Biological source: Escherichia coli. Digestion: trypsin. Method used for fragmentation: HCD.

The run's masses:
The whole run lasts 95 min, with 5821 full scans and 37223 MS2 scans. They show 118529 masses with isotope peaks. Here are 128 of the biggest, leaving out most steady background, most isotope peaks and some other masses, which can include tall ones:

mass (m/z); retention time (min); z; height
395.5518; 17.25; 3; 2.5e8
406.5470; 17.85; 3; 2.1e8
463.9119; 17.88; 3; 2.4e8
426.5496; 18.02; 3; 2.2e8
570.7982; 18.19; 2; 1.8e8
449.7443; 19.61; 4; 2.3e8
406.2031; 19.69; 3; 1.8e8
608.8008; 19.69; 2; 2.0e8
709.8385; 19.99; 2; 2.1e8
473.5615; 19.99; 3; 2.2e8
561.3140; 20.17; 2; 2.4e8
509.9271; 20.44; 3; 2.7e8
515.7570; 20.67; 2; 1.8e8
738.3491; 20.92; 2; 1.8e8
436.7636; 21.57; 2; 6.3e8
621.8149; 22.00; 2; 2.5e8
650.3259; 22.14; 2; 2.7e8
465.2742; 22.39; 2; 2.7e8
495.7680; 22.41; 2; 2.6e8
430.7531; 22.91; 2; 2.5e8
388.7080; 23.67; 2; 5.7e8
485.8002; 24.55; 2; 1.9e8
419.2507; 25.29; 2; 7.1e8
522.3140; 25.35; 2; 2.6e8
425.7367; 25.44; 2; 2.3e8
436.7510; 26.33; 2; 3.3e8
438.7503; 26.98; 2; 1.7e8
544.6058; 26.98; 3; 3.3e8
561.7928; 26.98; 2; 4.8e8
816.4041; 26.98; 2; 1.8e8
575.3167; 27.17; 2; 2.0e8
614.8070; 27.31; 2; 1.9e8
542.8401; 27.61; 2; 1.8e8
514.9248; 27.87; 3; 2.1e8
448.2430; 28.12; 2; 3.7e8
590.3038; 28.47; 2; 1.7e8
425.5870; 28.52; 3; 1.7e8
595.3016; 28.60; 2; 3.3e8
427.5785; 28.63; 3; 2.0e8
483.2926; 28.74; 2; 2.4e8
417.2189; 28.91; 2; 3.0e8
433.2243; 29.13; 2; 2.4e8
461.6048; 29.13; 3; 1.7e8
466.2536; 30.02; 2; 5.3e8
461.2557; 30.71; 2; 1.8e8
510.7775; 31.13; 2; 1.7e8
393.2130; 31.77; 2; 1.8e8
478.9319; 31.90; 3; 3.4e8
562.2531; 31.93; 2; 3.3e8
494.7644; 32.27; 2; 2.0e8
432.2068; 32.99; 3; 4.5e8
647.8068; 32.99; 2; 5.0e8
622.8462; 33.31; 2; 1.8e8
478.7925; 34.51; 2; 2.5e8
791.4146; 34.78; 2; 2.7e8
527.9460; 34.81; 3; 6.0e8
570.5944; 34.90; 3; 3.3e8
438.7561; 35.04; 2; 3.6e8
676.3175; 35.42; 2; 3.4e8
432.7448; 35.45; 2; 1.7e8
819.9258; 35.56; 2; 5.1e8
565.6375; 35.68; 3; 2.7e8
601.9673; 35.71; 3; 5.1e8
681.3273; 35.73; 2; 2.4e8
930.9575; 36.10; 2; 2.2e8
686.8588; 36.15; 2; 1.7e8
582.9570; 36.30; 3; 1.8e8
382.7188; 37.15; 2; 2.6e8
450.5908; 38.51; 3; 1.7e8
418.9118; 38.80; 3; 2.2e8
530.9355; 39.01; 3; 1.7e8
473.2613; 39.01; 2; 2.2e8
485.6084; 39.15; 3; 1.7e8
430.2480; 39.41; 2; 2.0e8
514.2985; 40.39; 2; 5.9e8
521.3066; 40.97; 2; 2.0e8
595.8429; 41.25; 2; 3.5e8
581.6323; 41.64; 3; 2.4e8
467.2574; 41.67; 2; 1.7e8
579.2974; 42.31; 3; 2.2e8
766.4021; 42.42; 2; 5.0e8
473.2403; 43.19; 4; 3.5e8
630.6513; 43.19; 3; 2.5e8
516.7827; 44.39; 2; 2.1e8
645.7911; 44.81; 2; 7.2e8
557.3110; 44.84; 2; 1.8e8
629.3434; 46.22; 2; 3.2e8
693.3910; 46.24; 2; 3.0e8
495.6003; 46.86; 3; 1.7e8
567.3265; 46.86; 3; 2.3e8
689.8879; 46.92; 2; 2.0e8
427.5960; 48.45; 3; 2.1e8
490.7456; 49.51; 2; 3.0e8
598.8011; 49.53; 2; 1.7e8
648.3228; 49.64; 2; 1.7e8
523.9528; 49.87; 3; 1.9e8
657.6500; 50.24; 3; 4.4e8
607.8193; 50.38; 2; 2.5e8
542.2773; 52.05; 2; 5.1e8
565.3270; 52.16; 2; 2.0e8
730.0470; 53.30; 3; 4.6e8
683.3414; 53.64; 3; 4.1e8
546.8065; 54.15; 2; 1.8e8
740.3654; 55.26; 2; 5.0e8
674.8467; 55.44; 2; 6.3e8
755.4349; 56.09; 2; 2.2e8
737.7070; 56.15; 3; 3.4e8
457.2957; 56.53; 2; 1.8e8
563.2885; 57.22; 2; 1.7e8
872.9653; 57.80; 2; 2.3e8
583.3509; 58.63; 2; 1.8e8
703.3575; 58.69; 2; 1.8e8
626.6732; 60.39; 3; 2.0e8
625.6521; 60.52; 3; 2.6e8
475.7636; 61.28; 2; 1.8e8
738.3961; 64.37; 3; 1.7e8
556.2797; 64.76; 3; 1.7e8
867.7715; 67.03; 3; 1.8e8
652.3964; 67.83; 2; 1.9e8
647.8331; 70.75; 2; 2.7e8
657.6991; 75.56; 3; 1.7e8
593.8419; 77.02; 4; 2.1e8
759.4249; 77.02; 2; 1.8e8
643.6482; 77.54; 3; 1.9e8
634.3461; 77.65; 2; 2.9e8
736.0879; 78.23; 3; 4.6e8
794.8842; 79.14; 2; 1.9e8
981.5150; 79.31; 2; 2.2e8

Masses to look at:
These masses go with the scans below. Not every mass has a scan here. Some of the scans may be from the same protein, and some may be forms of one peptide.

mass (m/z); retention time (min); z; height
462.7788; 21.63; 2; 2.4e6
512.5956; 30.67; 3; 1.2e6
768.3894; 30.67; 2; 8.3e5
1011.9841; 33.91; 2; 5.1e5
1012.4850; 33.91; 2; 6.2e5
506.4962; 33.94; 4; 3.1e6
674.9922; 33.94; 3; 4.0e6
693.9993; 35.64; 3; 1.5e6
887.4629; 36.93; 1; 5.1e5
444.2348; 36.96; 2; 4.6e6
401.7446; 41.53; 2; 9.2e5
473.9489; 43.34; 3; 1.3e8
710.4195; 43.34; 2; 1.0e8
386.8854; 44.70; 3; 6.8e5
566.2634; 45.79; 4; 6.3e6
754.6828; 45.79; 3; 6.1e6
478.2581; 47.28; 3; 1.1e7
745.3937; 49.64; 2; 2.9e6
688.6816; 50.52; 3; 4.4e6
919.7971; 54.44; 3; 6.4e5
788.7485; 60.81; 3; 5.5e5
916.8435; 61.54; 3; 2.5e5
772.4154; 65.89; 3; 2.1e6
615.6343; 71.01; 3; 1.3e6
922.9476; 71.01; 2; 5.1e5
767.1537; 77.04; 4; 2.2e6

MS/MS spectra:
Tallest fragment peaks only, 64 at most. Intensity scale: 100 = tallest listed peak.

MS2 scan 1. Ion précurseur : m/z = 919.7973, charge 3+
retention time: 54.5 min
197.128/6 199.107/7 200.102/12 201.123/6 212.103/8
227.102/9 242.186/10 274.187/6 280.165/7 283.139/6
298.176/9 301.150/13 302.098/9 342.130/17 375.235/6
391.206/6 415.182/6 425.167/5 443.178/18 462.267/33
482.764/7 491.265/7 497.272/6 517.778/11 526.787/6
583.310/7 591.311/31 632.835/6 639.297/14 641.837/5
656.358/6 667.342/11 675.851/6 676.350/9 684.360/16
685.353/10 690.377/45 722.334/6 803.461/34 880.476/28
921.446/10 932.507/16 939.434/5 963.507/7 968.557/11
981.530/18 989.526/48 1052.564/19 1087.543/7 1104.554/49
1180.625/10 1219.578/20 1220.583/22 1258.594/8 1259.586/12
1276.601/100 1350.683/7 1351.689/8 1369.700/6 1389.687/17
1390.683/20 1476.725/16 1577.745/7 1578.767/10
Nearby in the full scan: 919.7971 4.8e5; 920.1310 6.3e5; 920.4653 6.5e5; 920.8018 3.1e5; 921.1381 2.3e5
Interpretation: KLPEDTPVTAQTSIGDN[+0.9840]GEIVESTVR (99%)
Interpreted peaks: 197.13 internal-PV, 199.11 internal-TP, 200.10 internal-AQ, 201.12 internal-VT, 227.10 internal-PE, 242.19 b2, 274.19 y2, 280.17 internal-TPV-18, 283.14 internal-TAQ-18, 298.18 internal-TPV, 301.15 internal-TAQ, 302.10 internal-N[+0.9840]GE, 342.13 internal-PED, 375.24 y3, 391.21 b7^2, 415.18 internal-N[+0.9840]GEI, 443.18 internal-PEDT, 462.27 y4, 491.27 b9^2, 497.27 internal-PVTAQ, 517.78 b10-18^2, 526.79 b10^2, 583.31 b5, 591.31 y5, 639.30 internal-PEDTPV, 656.36 a6, 675.85 b13-18^2, 676.35 b13-17^2, 684.36 b6, 690.38 y6, 803.46 y7, 880.48 b8, 932.51 y8, 963.51 b9-18, 981.53 b9, 989.53 y9, 1052.56 b10, 1104.55 y10, 1180.63 b11, 1219.58 y11, 1220.58 y11 isotope, 1258.59 y24^2, 1259.59 y12-17, 1276.60 y12, 1350.68 b13-18, 1351.69 b13-17, 1389.69 y13, 1390.68 y13 isotope, 1476.73 y14, 1577.75 y15

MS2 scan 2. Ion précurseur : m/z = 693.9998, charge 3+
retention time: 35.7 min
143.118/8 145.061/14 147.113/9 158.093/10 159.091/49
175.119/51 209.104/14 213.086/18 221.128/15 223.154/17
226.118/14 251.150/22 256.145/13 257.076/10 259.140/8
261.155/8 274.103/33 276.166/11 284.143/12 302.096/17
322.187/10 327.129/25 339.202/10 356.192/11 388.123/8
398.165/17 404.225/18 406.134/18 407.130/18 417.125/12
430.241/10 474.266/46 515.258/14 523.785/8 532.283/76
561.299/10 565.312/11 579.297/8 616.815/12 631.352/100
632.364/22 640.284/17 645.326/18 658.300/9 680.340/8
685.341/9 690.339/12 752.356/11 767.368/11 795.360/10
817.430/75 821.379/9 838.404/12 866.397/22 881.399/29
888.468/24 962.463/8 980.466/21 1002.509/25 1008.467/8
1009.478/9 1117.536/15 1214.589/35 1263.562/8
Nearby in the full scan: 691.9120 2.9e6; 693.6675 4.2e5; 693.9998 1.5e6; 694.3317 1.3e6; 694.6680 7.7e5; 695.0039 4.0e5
Interpretation: [+57.0215]-DEDKLHAPDNAWVQQTR (75%)
Interpreted peaks: 145.06 a1, 158.09 y1-17, 159.09 imm(W), 175.12 y1, 209.10 internal-HA, 213.09 internal-PD, 223.15 internal-LH-28, 251.15 internal-LH, 259.14 y2-17, 274.10 a2, 276.17 y2, 302.10 b2, 322.19 internal-LHA, 327.13 internal-PDN, 356.19 internal-VQQ, 398.17 internal-APDN, 404.23 y3, 417.13 b3, 515.26 y4-17, 532.28 y4, 631.35 y5, 658.30 b5, 767.37 a6, 795.36 b6, 817.43 y6, 838.40 a7, 866.40 b7, 888.47 y7, 1002.51 y8, 1117.54 y9, 1214.59 y10, 1263.56 b11

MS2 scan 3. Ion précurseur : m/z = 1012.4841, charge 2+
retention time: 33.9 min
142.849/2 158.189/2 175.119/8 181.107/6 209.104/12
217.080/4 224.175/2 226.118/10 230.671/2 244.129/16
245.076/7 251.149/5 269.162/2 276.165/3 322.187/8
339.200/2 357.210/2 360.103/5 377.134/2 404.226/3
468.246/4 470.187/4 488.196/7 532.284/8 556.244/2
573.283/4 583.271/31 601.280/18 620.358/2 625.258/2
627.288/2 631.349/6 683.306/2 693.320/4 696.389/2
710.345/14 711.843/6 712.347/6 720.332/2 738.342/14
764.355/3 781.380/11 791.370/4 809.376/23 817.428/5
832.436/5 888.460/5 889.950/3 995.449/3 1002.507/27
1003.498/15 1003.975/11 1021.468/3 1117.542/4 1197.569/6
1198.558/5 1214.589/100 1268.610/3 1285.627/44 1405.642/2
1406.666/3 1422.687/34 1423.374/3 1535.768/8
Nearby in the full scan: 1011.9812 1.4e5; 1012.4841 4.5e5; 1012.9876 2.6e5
Interpretation: DEDKLHAPDNAWVQQTR selected as M+1 (99%)
Interpreted peaks: 175.12 y1, 181.11 internal-HA-28, 209.10 internal-HA, 217.08 a2, 244.13 internal-DK, 245.08 b2, 251.15 internal-LH, 276.17 y2, 322.19 internal-LHA, 357.21 internal-DKL, 360.10 b3, 404.23 y3, 470.19 b4-18, 488.20 b4, 532.28 y4, 573.28 a5, 583.27 b5-18, 601.28 b5, 631.35 y5, 710.35 a6, 711.84 y12^2, 712.35 y12^2 isotope, 720.33 b6-18, 738.34 b6, 781.38 a7, 791.37 b7-18, 809.38 b7, 817.43 y6, 832.44 y14^2, 888.46 y7, 889.95 y15^2, 1002.51 y8, 1021.47 b9, 1117.54 y9, 1197.57 y10-17, 1214.59 y10, 1268.61 y11-17, 1285.63 y11, 1405.64 y12-17, 1422.69 y12, 1535.77 y13

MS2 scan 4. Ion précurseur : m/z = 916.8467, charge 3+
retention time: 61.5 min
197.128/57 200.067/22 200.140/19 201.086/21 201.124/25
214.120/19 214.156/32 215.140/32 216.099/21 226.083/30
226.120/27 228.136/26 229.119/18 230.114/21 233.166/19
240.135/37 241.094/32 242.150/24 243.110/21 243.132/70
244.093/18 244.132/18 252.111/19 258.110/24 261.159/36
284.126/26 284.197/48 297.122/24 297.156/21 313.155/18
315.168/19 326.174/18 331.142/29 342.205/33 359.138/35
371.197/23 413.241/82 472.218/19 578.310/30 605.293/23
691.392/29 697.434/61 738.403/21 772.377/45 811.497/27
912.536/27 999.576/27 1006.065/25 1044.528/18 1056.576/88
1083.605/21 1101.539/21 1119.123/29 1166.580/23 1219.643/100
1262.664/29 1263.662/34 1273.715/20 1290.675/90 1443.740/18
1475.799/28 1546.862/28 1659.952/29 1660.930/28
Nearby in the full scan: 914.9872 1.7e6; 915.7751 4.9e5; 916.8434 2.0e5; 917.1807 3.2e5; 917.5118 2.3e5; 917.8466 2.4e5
Interpretation: AVLEVAGVHNVLAK[+57.0215]AYGSTNPINVVR (40%)
Interpreted peaks: 228.14 internal-VAG, 284.20 b3, 342.21 internal-VLE, 413.24 b4, 697.43 y6, 738.40 y13^2, 912.54 y8, 999.58 y9, 1056.58 y10, 1083.61 y20^2, 1119.12 y21^2, 1219.64 y11, 1273.72 b13, 1290.68 y12, 1475.80 y13, 1546.86 y14

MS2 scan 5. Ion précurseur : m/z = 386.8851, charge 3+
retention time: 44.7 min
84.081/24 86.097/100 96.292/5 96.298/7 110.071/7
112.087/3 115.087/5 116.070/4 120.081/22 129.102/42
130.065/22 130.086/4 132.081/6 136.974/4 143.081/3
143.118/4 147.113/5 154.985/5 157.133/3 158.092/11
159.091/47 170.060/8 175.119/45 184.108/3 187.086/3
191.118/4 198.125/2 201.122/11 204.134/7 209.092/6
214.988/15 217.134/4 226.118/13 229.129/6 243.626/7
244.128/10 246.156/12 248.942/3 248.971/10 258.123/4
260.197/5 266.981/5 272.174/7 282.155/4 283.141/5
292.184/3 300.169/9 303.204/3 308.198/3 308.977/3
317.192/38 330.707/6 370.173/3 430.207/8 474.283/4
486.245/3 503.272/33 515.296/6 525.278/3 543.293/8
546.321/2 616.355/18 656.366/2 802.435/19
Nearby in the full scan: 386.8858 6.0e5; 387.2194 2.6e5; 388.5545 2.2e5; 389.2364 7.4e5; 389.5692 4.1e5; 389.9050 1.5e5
Interpretation: LDKWLWAAR (99%)
Interpreted peaks: 84.08 imm(K-17), 86.10 imm(L/I), 112.09 imm(R-17), 115.09 internal-AA-28, 143.08 internal-AA, 158.09 y1-17, 159.09 imm(W), 175.12 y1, 201.12 a2, 229.13 y2-17, 243.63 y4-17^2, 244.13 internal-DK, 246.16 y2, 258.12 internal-WA, 300.17 y3-17, 317.19 y3, 430.21 internal-DKW, 486.25 y4-17, 503.27 y4, 515.30 a4, 525.28 b4-18, 543.29 b4, 616.36 y5, 802.44 y6

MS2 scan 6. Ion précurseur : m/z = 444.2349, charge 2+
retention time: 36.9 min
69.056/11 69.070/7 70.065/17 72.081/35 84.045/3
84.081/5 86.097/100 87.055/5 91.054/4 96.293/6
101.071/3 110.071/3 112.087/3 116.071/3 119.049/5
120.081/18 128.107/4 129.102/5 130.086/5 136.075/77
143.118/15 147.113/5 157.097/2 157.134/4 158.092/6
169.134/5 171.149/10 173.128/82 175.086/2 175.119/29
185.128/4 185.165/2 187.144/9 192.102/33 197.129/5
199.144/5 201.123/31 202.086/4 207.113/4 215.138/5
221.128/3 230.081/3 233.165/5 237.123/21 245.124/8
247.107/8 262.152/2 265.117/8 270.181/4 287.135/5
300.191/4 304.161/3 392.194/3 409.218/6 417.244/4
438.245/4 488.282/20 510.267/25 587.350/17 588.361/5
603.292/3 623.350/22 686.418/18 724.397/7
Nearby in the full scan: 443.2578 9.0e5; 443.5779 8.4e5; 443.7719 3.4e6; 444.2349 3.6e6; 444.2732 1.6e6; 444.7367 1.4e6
Interpretation: YTITFSR (99%)
Interpreted peaks: 86.10 imm(L/I), 112.09 imm(R-17), 120.08 imm(F), 136.08 imm(Y), 158.09 y1-17, 175.12 y1, 187.14 internal-TI-28, 197.13 internal-TI-18, 215.14 internal-TI, 237.12 a2, 245.12 y2-17, 247.11 b2-18, 262.15 y2, 265.12 b2, 392.19 y3-17, 409.22 y3, 510.27 y4, 623.35 y5, 724.40 y6
Probably co-isolated: SIVVAIER [z=2] - 201.12 b2, 300.19 b3, 304.16 y2, 417.24 y3, 488.28 y4, 587.35 y5, 686.42 y6

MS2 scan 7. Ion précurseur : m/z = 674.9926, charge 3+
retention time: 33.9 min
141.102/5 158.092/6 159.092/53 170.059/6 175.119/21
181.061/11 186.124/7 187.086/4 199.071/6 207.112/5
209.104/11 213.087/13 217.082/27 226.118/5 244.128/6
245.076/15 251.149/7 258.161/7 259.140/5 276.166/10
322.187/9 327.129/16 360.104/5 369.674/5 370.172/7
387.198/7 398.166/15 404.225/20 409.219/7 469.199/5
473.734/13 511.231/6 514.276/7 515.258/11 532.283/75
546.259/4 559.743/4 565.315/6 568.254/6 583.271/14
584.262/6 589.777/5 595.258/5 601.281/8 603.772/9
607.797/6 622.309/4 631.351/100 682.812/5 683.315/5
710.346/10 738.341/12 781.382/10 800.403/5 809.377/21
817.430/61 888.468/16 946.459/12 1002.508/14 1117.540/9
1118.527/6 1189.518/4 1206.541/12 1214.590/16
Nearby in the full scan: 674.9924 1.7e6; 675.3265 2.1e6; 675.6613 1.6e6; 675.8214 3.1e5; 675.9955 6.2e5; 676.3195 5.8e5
Interpretation: DEDKLHAPDNAWVQQTR (99%)
Interpreted peaks: 158.09 y1-17, 159.09 imm(W), 175.12 y1, 209.10 internal-HA, 213.09 internal-PD, 217.08 a2, 244.13 internal-DK, 245.08 b2, 251.15 internal-LH, 259.14 y2-17, 276.17 y2, 322.19 internal-LHA, 327.13 internal-PDN, 360.10 b3, 369.67 b6^2, 387.20 y3-17, 398.17 internal-APDN, 404.23 y3, 409.22 y6^2, 511.23 b9^2, 514.28 y4-18, 515.26 y4-17, 532.28 y4, 559.74 b10-17^2, 568.25 b10^2, 583.27 b5-18, 595.26 b11-17^2, 601.28 b5, 603.77 b11^2, 607.80 y10^2, 631.35 y5, 683.32 internal-PDNAWV, 710.35 a6, 738.34 b6, 781.38 a7, 800.40 y6-17, 809.38 b7, 817.43 y6, 888.47 y7, 1002.51 y8, 1117.54 y9, 1189.52 b11-17, 1206.54 b11, 1214.59 y10

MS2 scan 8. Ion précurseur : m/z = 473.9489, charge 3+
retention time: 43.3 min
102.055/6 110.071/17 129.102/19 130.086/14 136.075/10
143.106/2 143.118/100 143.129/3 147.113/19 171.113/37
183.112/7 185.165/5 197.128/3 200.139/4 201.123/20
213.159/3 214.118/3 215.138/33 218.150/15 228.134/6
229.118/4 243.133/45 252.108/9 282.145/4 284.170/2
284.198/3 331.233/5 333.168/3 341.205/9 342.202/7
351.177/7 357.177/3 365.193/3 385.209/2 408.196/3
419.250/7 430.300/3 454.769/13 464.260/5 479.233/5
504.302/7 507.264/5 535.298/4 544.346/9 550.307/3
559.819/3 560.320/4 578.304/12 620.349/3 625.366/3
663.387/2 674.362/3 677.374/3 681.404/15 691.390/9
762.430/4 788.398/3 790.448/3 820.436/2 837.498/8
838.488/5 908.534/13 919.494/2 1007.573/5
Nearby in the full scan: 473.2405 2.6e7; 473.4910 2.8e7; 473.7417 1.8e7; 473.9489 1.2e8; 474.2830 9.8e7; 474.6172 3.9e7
Interpretation: AVLEVAGVHNVLAK (99%)
Interpreted peaks: 102.06 imm(E), 110.07 imm(H), 129.10 y1-18, 130.09 y1-17, 143.12 a2, 147.11 y1, 171.11 b2, 185.17 internal-VL-28, 200.14 y2-18, 201.12 y2-17, 213.16 internal-VL, 214.12 internal-NV, 215.14 internal-LE-28, 218.15 y2, 228.13 internal-VAG, 229.12 internal-EV, 243.13 internal-LE, 252.11 internal-HN, 284.20 b3, 331.23 y3, 341.21 y6^2, 342.20 internal-VLE, 351.18 internal-VHN, 357.18 internal-EVAG, 365.19 internal-AGVH, 408.20 internal-GVHN, 419.25 y8^2, 430.30 y4, 454.77 y9^2, 464.26 internal-HNVL, 504.30 y10^2, 544.35 y5, 559.82 y11-18^2, 560.32 y11-18^2 isotope, 625.37 y12^2, 681.40 y6, 837.50 y8, 908.53 y9

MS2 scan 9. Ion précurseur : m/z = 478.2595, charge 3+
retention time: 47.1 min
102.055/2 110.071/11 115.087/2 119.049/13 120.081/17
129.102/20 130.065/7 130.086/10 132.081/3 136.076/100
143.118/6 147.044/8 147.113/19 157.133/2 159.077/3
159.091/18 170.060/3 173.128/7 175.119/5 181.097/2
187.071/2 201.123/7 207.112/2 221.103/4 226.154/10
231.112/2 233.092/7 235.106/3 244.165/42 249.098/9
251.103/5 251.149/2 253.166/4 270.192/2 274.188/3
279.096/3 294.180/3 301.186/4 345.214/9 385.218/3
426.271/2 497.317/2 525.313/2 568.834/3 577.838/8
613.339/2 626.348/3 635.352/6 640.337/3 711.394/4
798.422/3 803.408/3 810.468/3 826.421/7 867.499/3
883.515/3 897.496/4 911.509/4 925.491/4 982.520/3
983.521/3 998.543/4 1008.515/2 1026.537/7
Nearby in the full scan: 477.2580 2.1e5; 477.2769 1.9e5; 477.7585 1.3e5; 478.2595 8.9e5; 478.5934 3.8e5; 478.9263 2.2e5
Interpretation: YDLRPSAWVTPK (99%)
Interpreted peaks: 129.10 y1-18, 130.09 y1-17, 136.08 imm(Y), 147.11 y1, 159.08 internal-SA, 159.09 imm(W), 173.13 internal-VT-28, 201.12 internal-VT, 226.15 y2-18, 244.17 y2, 251.10 a2, 270.19 internal-LR, 279.10 b2, 345.21 y3, 385.22 internal-DLR, 426.27 y4-18, 568.83 y10-18^2, 577.84 y10^2, 613.34 y5-17, 626.35 y11-18^2, 635.35 y11^2, 803.41 b7

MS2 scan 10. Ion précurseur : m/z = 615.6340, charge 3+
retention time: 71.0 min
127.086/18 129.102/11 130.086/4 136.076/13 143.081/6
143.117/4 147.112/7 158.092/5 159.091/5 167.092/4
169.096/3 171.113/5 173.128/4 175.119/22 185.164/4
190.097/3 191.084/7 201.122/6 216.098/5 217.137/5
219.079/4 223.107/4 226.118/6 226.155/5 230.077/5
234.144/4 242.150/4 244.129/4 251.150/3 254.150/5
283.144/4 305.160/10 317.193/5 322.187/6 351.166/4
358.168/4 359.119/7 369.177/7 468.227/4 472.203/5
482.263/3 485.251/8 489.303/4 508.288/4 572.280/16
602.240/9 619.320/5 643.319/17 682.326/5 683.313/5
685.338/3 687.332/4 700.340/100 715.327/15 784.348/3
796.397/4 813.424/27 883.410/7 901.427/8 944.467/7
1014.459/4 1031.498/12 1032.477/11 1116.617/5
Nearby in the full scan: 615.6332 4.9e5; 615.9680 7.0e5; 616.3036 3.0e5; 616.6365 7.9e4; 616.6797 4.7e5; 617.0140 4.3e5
Interpretation: DKNDEIVSMLGASYFR (99%)
Interpreted peaks: 136.08 imm(Y), 143.12 internal-LG-28, 158.09 y1-17, 171.11 internal-LG, 175.12 y1, 191.08 internal-SM-28, 216.10 internal-GAS, 219.08 internal-SM, 226.12 b2-18, 230.08 internal-ND, 242.15 internal-LGA, 244.13 b2, 305.16 y2-17, 322.19 y2, 358.17 b3, 359.12 internal-NDE, 468.23 y3-17, 472.20 internal-NDEI, 485.25 y3, 572.28 y4, 602.24 b5, 643.32 y5, 682.33 y6-18, 683.31 y6-17, 687.33 a6, 700.34 y6, 715.33 b6, 813.42 y7, 883.41 b8-18, 901.43 b8, 944.47 y8, 1014.46 b9-18, 1031.50 y9, 1032.48 b9

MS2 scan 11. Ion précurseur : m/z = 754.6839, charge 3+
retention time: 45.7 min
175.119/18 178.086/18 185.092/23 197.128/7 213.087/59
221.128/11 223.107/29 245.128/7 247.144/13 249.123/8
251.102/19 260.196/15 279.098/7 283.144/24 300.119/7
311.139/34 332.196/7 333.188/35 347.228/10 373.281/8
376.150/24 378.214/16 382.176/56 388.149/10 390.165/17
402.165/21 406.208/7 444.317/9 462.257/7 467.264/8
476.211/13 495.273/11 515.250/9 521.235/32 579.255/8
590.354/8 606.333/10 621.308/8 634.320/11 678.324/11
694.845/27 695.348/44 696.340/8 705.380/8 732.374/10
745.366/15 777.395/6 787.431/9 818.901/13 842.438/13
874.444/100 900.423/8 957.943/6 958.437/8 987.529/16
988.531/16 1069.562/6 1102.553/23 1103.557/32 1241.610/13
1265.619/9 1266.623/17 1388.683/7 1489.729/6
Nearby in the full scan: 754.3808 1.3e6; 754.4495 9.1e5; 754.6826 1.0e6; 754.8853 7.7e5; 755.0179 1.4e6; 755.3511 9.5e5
Interpretation: YSPDYFTFGDVQHDKDTVK (99%)
Interpreted peaks: 223.11 a2, 251.10 b2, 347.23 y3, 462.26 y4, 590.35 y5, 621.31 y11^2, 694.85 y12^2, 695.35 y12^2 isotope, 705.38 y6, 745.37 y13^2, 818.90 y14^2, 842.44 y7, 900.42 y15^2, 957.94 y16^2, 958.44 y16^2 isotope, 1069.56 y9, 1241.61 y11, 1388.68 y12, 1489.73 y13

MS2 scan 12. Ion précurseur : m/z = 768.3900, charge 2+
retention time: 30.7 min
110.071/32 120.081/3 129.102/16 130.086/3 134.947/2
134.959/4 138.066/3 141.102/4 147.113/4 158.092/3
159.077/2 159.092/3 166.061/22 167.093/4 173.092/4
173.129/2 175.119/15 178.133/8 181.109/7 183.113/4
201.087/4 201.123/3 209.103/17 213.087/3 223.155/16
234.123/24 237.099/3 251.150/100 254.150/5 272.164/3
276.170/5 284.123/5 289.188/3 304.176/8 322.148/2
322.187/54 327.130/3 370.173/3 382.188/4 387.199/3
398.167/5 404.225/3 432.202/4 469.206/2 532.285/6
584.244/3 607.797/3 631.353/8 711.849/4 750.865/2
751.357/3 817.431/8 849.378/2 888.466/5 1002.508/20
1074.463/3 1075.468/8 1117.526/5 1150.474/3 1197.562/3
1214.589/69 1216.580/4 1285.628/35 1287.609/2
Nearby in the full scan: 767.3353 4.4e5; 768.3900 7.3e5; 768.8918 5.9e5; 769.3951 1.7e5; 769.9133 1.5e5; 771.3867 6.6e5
Compared with scan 7, the neutral mass is about 487.19 Da lighter. The peaks in common include scan 7's y4, y5, y6, y7, y8, y9, y10 and y10^2. Moved by the same mass: scan 7's b6 to 251.15 (b2 here), b7 to 322.19 (b3 here).
Interpretation: LHAPDNAWVQQTR (99%)
Interpreted peaks: 110.07 imm(H), 158.09 y1-17, 159.09 imm(W), 175.12 y1, 181.11 internal-HA-28, 209.10 internal-HA, 213.09 internal-PD, 223.16 a2, 251.15 b2, 276.17 y2, 284.12 internal-APD, 304.18 b3-18, 322.19 b3, 327.13 internal-PDN, 387.20 y3-17, 398.17 internal-APDN, 404.23 y3, 532.29 y4, 584.24 internal-PDNAW, 607.80 y10^2, 631.35 y5, 711.85 y12^2, 817.43 y6, 888.47 y7, 1002.51 y8, 1117.53 y9, 1197.56 y10-17, 1214.59 y10, 1285.63 y11

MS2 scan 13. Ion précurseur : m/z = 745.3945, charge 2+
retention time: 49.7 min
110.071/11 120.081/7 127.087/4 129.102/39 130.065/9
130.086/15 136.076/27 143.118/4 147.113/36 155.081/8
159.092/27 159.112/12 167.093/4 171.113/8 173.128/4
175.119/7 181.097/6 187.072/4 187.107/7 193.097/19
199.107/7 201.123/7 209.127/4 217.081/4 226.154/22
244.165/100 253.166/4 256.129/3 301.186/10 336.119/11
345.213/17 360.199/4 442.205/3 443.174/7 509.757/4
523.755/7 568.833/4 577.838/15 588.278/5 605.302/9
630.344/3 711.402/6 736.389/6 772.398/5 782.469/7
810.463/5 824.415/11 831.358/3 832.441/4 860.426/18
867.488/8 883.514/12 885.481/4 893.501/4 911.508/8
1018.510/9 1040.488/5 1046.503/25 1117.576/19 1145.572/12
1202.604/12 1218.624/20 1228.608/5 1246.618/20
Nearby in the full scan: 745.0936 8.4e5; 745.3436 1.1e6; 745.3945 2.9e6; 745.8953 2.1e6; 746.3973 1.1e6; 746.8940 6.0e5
Compared with scan 9, this peptide measures about 57.02 Da heavier. The peaks in common include scan 9's y1, y2, y3 and y10^2. Shifted by that mass: scan 9's b2 to 336.12, b7 to 860.43.
Interpretation: [+57.0215]-YDLRPSAWVTPK (70%)
Interpreted peaks: 129.10 y1-18, 130.09 y1-17, 136.08 imm(Y), 147.11 y1, 159.09 imm(W), 171.11 internal-TP-28, 173.13 internal-VT-28, 181.10 internal-TP-18, 193.10 a1, 199.11 internal-TP, 201.12 internal-VT, 226.15 y2-18, 244.17 y2, 256.13 internal-PSA, 336.12 b2, 345.21 y3, 442.21 internal-PSAW, 523.76 b8^2, 568.83 y10-18^2, 577.84 y10^2, 588.28 b4-17, 605.30 b4, 736.39 precursor-18^2, 860.43 b7, 885.48 y8, 1018.51 a8, 1046.50 b8, 1117.58 a9, 1145.57 b9, 1218.62 a10, 1228.61 b10-18, 1246.62 b10

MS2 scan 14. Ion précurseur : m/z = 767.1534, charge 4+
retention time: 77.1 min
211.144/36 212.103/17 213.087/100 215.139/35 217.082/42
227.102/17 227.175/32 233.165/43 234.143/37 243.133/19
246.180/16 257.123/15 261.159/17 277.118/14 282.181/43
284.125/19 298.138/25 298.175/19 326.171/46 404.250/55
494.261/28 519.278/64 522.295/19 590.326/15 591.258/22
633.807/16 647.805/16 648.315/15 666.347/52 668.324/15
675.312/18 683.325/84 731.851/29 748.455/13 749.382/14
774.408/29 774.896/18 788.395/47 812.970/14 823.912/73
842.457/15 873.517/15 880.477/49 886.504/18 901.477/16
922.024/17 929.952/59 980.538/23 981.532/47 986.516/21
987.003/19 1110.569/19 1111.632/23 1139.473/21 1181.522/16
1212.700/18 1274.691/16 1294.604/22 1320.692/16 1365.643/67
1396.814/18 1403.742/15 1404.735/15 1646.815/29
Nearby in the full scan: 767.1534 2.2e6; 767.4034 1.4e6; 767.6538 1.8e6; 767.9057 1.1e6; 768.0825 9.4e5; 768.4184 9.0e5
Interpretation: ILYDDAEHHSIAPLAPDLLTITFN[+0.9840]GLSK (99%)
Interpreted peaks: 211.14 internal-PL, 213.09 internal-PD, 215.14 internal-LT, 227.18 b2, 234.14 y2, 282.18 internal-IAP, 284.13 internal-APD, 326.17 internal-PDL, 404.25 y4, 494.26 internal-PLAPD, 519.28 y5, 647.81 b11^2, 666.35 y6, 683.33 b12^2, 731.85 b13^2, 749.38 y7-18, 788.40 b14^2, 823.91 b15^2, 842.46 y16-17^2, 880.48 y8, 929.95 b17^2, 981.53 y9, 1181.52 b10, 1294.60 b11, 1365.64 b12, 1646.82 b15

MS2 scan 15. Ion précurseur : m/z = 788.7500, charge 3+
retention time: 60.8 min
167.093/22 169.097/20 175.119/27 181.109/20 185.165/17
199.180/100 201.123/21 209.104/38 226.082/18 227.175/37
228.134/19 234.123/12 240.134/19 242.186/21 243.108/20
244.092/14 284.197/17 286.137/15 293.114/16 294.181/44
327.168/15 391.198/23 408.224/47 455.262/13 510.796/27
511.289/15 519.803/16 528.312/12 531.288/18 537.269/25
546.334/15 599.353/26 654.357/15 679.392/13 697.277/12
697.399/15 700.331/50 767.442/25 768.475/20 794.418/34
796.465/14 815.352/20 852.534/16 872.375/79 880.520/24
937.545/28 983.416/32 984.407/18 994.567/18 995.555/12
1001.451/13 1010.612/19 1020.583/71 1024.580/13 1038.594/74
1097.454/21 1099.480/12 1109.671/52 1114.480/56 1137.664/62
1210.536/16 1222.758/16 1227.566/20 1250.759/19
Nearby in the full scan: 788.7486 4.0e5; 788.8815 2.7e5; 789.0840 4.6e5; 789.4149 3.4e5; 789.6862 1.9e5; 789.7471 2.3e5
Interpretation: LLDTRPAIGTVLNQGDYENFK (90%)
Interpreted peaks: 169.10 internal-PA, 199.18 a2, 201.12 internal-TV, 226.08 internal-EN-18, 227.18 b2, 228.13 internal-LN, 243.11 internal-NQ, 244.09 internal-EN, 293.11 internal-YE, 294.18 y2, 391.20 y3-17, 408.22 y3, 455.26 internal-VLNQ, 510.80 b10-18^2, 511.29 b10-17^2, 519.80 b10^2, 537.27 y4, 599.35 b5, 700.33 y5, 767.44 b7, 815.35 y6, 852.53 a8, 872.38 y7, 880.52 b8, 937.55 b9, 983.42 y8-17, 1020.58 b10-18, 1038.59 b10, 1097.45 y9-17, 1109.67 a11, 1114.48 y9, 1137.66 b11, 1210.54 y10-17, 1222.76 a12, 1227.57 y10, 1250.76 b12

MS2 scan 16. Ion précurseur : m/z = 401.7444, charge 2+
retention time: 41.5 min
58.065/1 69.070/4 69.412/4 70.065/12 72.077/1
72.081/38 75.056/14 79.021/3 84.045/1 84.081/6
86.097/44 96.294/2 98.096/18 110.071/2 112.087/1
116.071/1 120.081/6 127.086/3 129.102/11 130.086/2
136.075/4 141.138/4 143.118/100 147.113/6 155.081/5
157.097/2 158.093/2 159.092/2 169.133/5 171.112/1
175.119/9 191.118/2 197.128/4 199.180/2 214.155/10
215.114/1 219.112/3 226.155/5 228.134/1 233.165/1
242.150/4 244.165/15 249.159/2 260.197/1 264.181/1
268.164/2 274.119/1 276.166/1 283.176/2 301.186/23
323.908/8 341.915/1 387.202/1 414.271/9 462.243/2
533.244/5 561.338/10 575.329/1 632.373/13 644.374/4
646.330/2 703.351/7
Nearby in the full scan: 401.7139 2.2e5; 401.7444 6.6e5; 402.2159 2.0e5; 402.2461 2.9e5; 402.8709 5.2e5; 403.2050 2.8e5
Interpretation: [+57.0215]-IAFLGPK (90%)
Interpreted peaks: 70.07 imm(P), 84.08 imm(K-17), 86.10 imm(L/I), 120.08 imm(F), 127.09 internal-GP-28, 129.10 y1-18, 130.09 y1-17, 143.12 a1, 147.11 y1, 155.08 internal-GP, 171.11 b1, 191.12 internal-AF-28, 214.16 a2, 219.11 internal-AF, 226.16 y2-18, 242.15 b2, 244.17 y2, 268.16 internal-LGP, 283.18 y3-18, 301.19 y3, 414.27 y4, 561.34 y5, 632.37 y6

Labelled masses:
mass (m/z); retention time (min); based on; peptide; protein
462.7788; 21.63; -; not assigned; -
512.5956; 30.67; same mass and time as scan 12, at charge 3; LHAPDNAWVQQTR; mdoG
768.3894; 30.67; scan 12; LHAPDNAWVQQTR; mdoG
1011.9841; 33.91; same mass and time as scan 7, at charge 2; DEDKLHAPDNAWVQQTR; mdoG
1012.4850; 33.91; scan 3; DEDKLHAPDNAWVQQTR selected as M+1; mdoG
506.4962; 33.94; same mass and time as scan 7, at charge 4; DEDKLHAPDNAWVQQTR; mdoG
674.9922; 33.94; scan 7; DEDKLHAPDNAWVQQTR; mdoG
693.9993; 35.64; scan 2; [+57.0215]-DEDKLHAPDNAWVQQTR (uncertain); mdoG, if the peptide is right
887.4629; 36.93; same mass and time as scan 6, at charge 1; YTITFSR; mdoG
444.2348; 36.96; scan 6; YTITFSR; mdoG
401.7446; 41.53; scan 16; [+57.0215]-IAFLGPK; pheA
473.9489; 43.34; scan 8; AVLEVAGVHNVLAK; rpsE
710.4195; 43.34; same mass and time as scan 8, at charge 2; AVLEVAGVHNVLAK; rpsE
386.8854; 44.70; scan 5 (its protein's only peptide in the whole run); LDKWLWAAR; hslR (rests on one peptide)
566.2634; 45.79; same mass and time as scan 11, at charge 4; YSPDYFTFGDVQHDKDTVK; mdoG
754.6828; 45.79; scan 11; YSPDYFTFGDVQHDKDTVK; mdoG
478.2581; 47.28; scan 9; YDLRPSAWVTPK; mdoG
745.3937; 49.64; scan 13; [+57.0215]-YDLRPSAWVTPK (uncertain); mdoG, if the peptide is right
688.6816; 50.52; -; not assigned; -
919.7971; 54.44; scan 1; KLPEDTPVTAQTSIGDN[+0.9840]GEIVESTVR; mdoG
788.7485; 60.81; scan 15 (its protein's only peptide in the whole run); LLDTRPAIGTVLNQGDYENFK; tamA (rests on one peptide)
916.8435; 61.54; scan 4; AVLEVAGVHNVLAK[+57.0215]AYGSTNPINVVR (only a guess); rpsE, if the peptide is right
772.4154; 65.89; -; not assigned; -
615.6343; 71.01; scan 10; DKNDEIVSMLGASYFR; mdoG
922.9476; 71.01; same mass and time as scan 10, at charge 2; DKNDEIVSMLGASYFR; mdoG
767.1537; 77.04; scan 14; ILYDDAEHHSIAPLAPDLLTITFN[+0.9840]GLSK; alaA

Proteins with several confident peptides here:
- Scans 1, 3, 6, 7, 9, 10, 11 and 12: 7 peptides of Glucans biosynthesis protein G (mdoG, P67556). These scans cover residues 108-126, 143-158, 329-340, 383-406 and 438-463 of its 511 residues. Scans 2 and 13 may belong here too.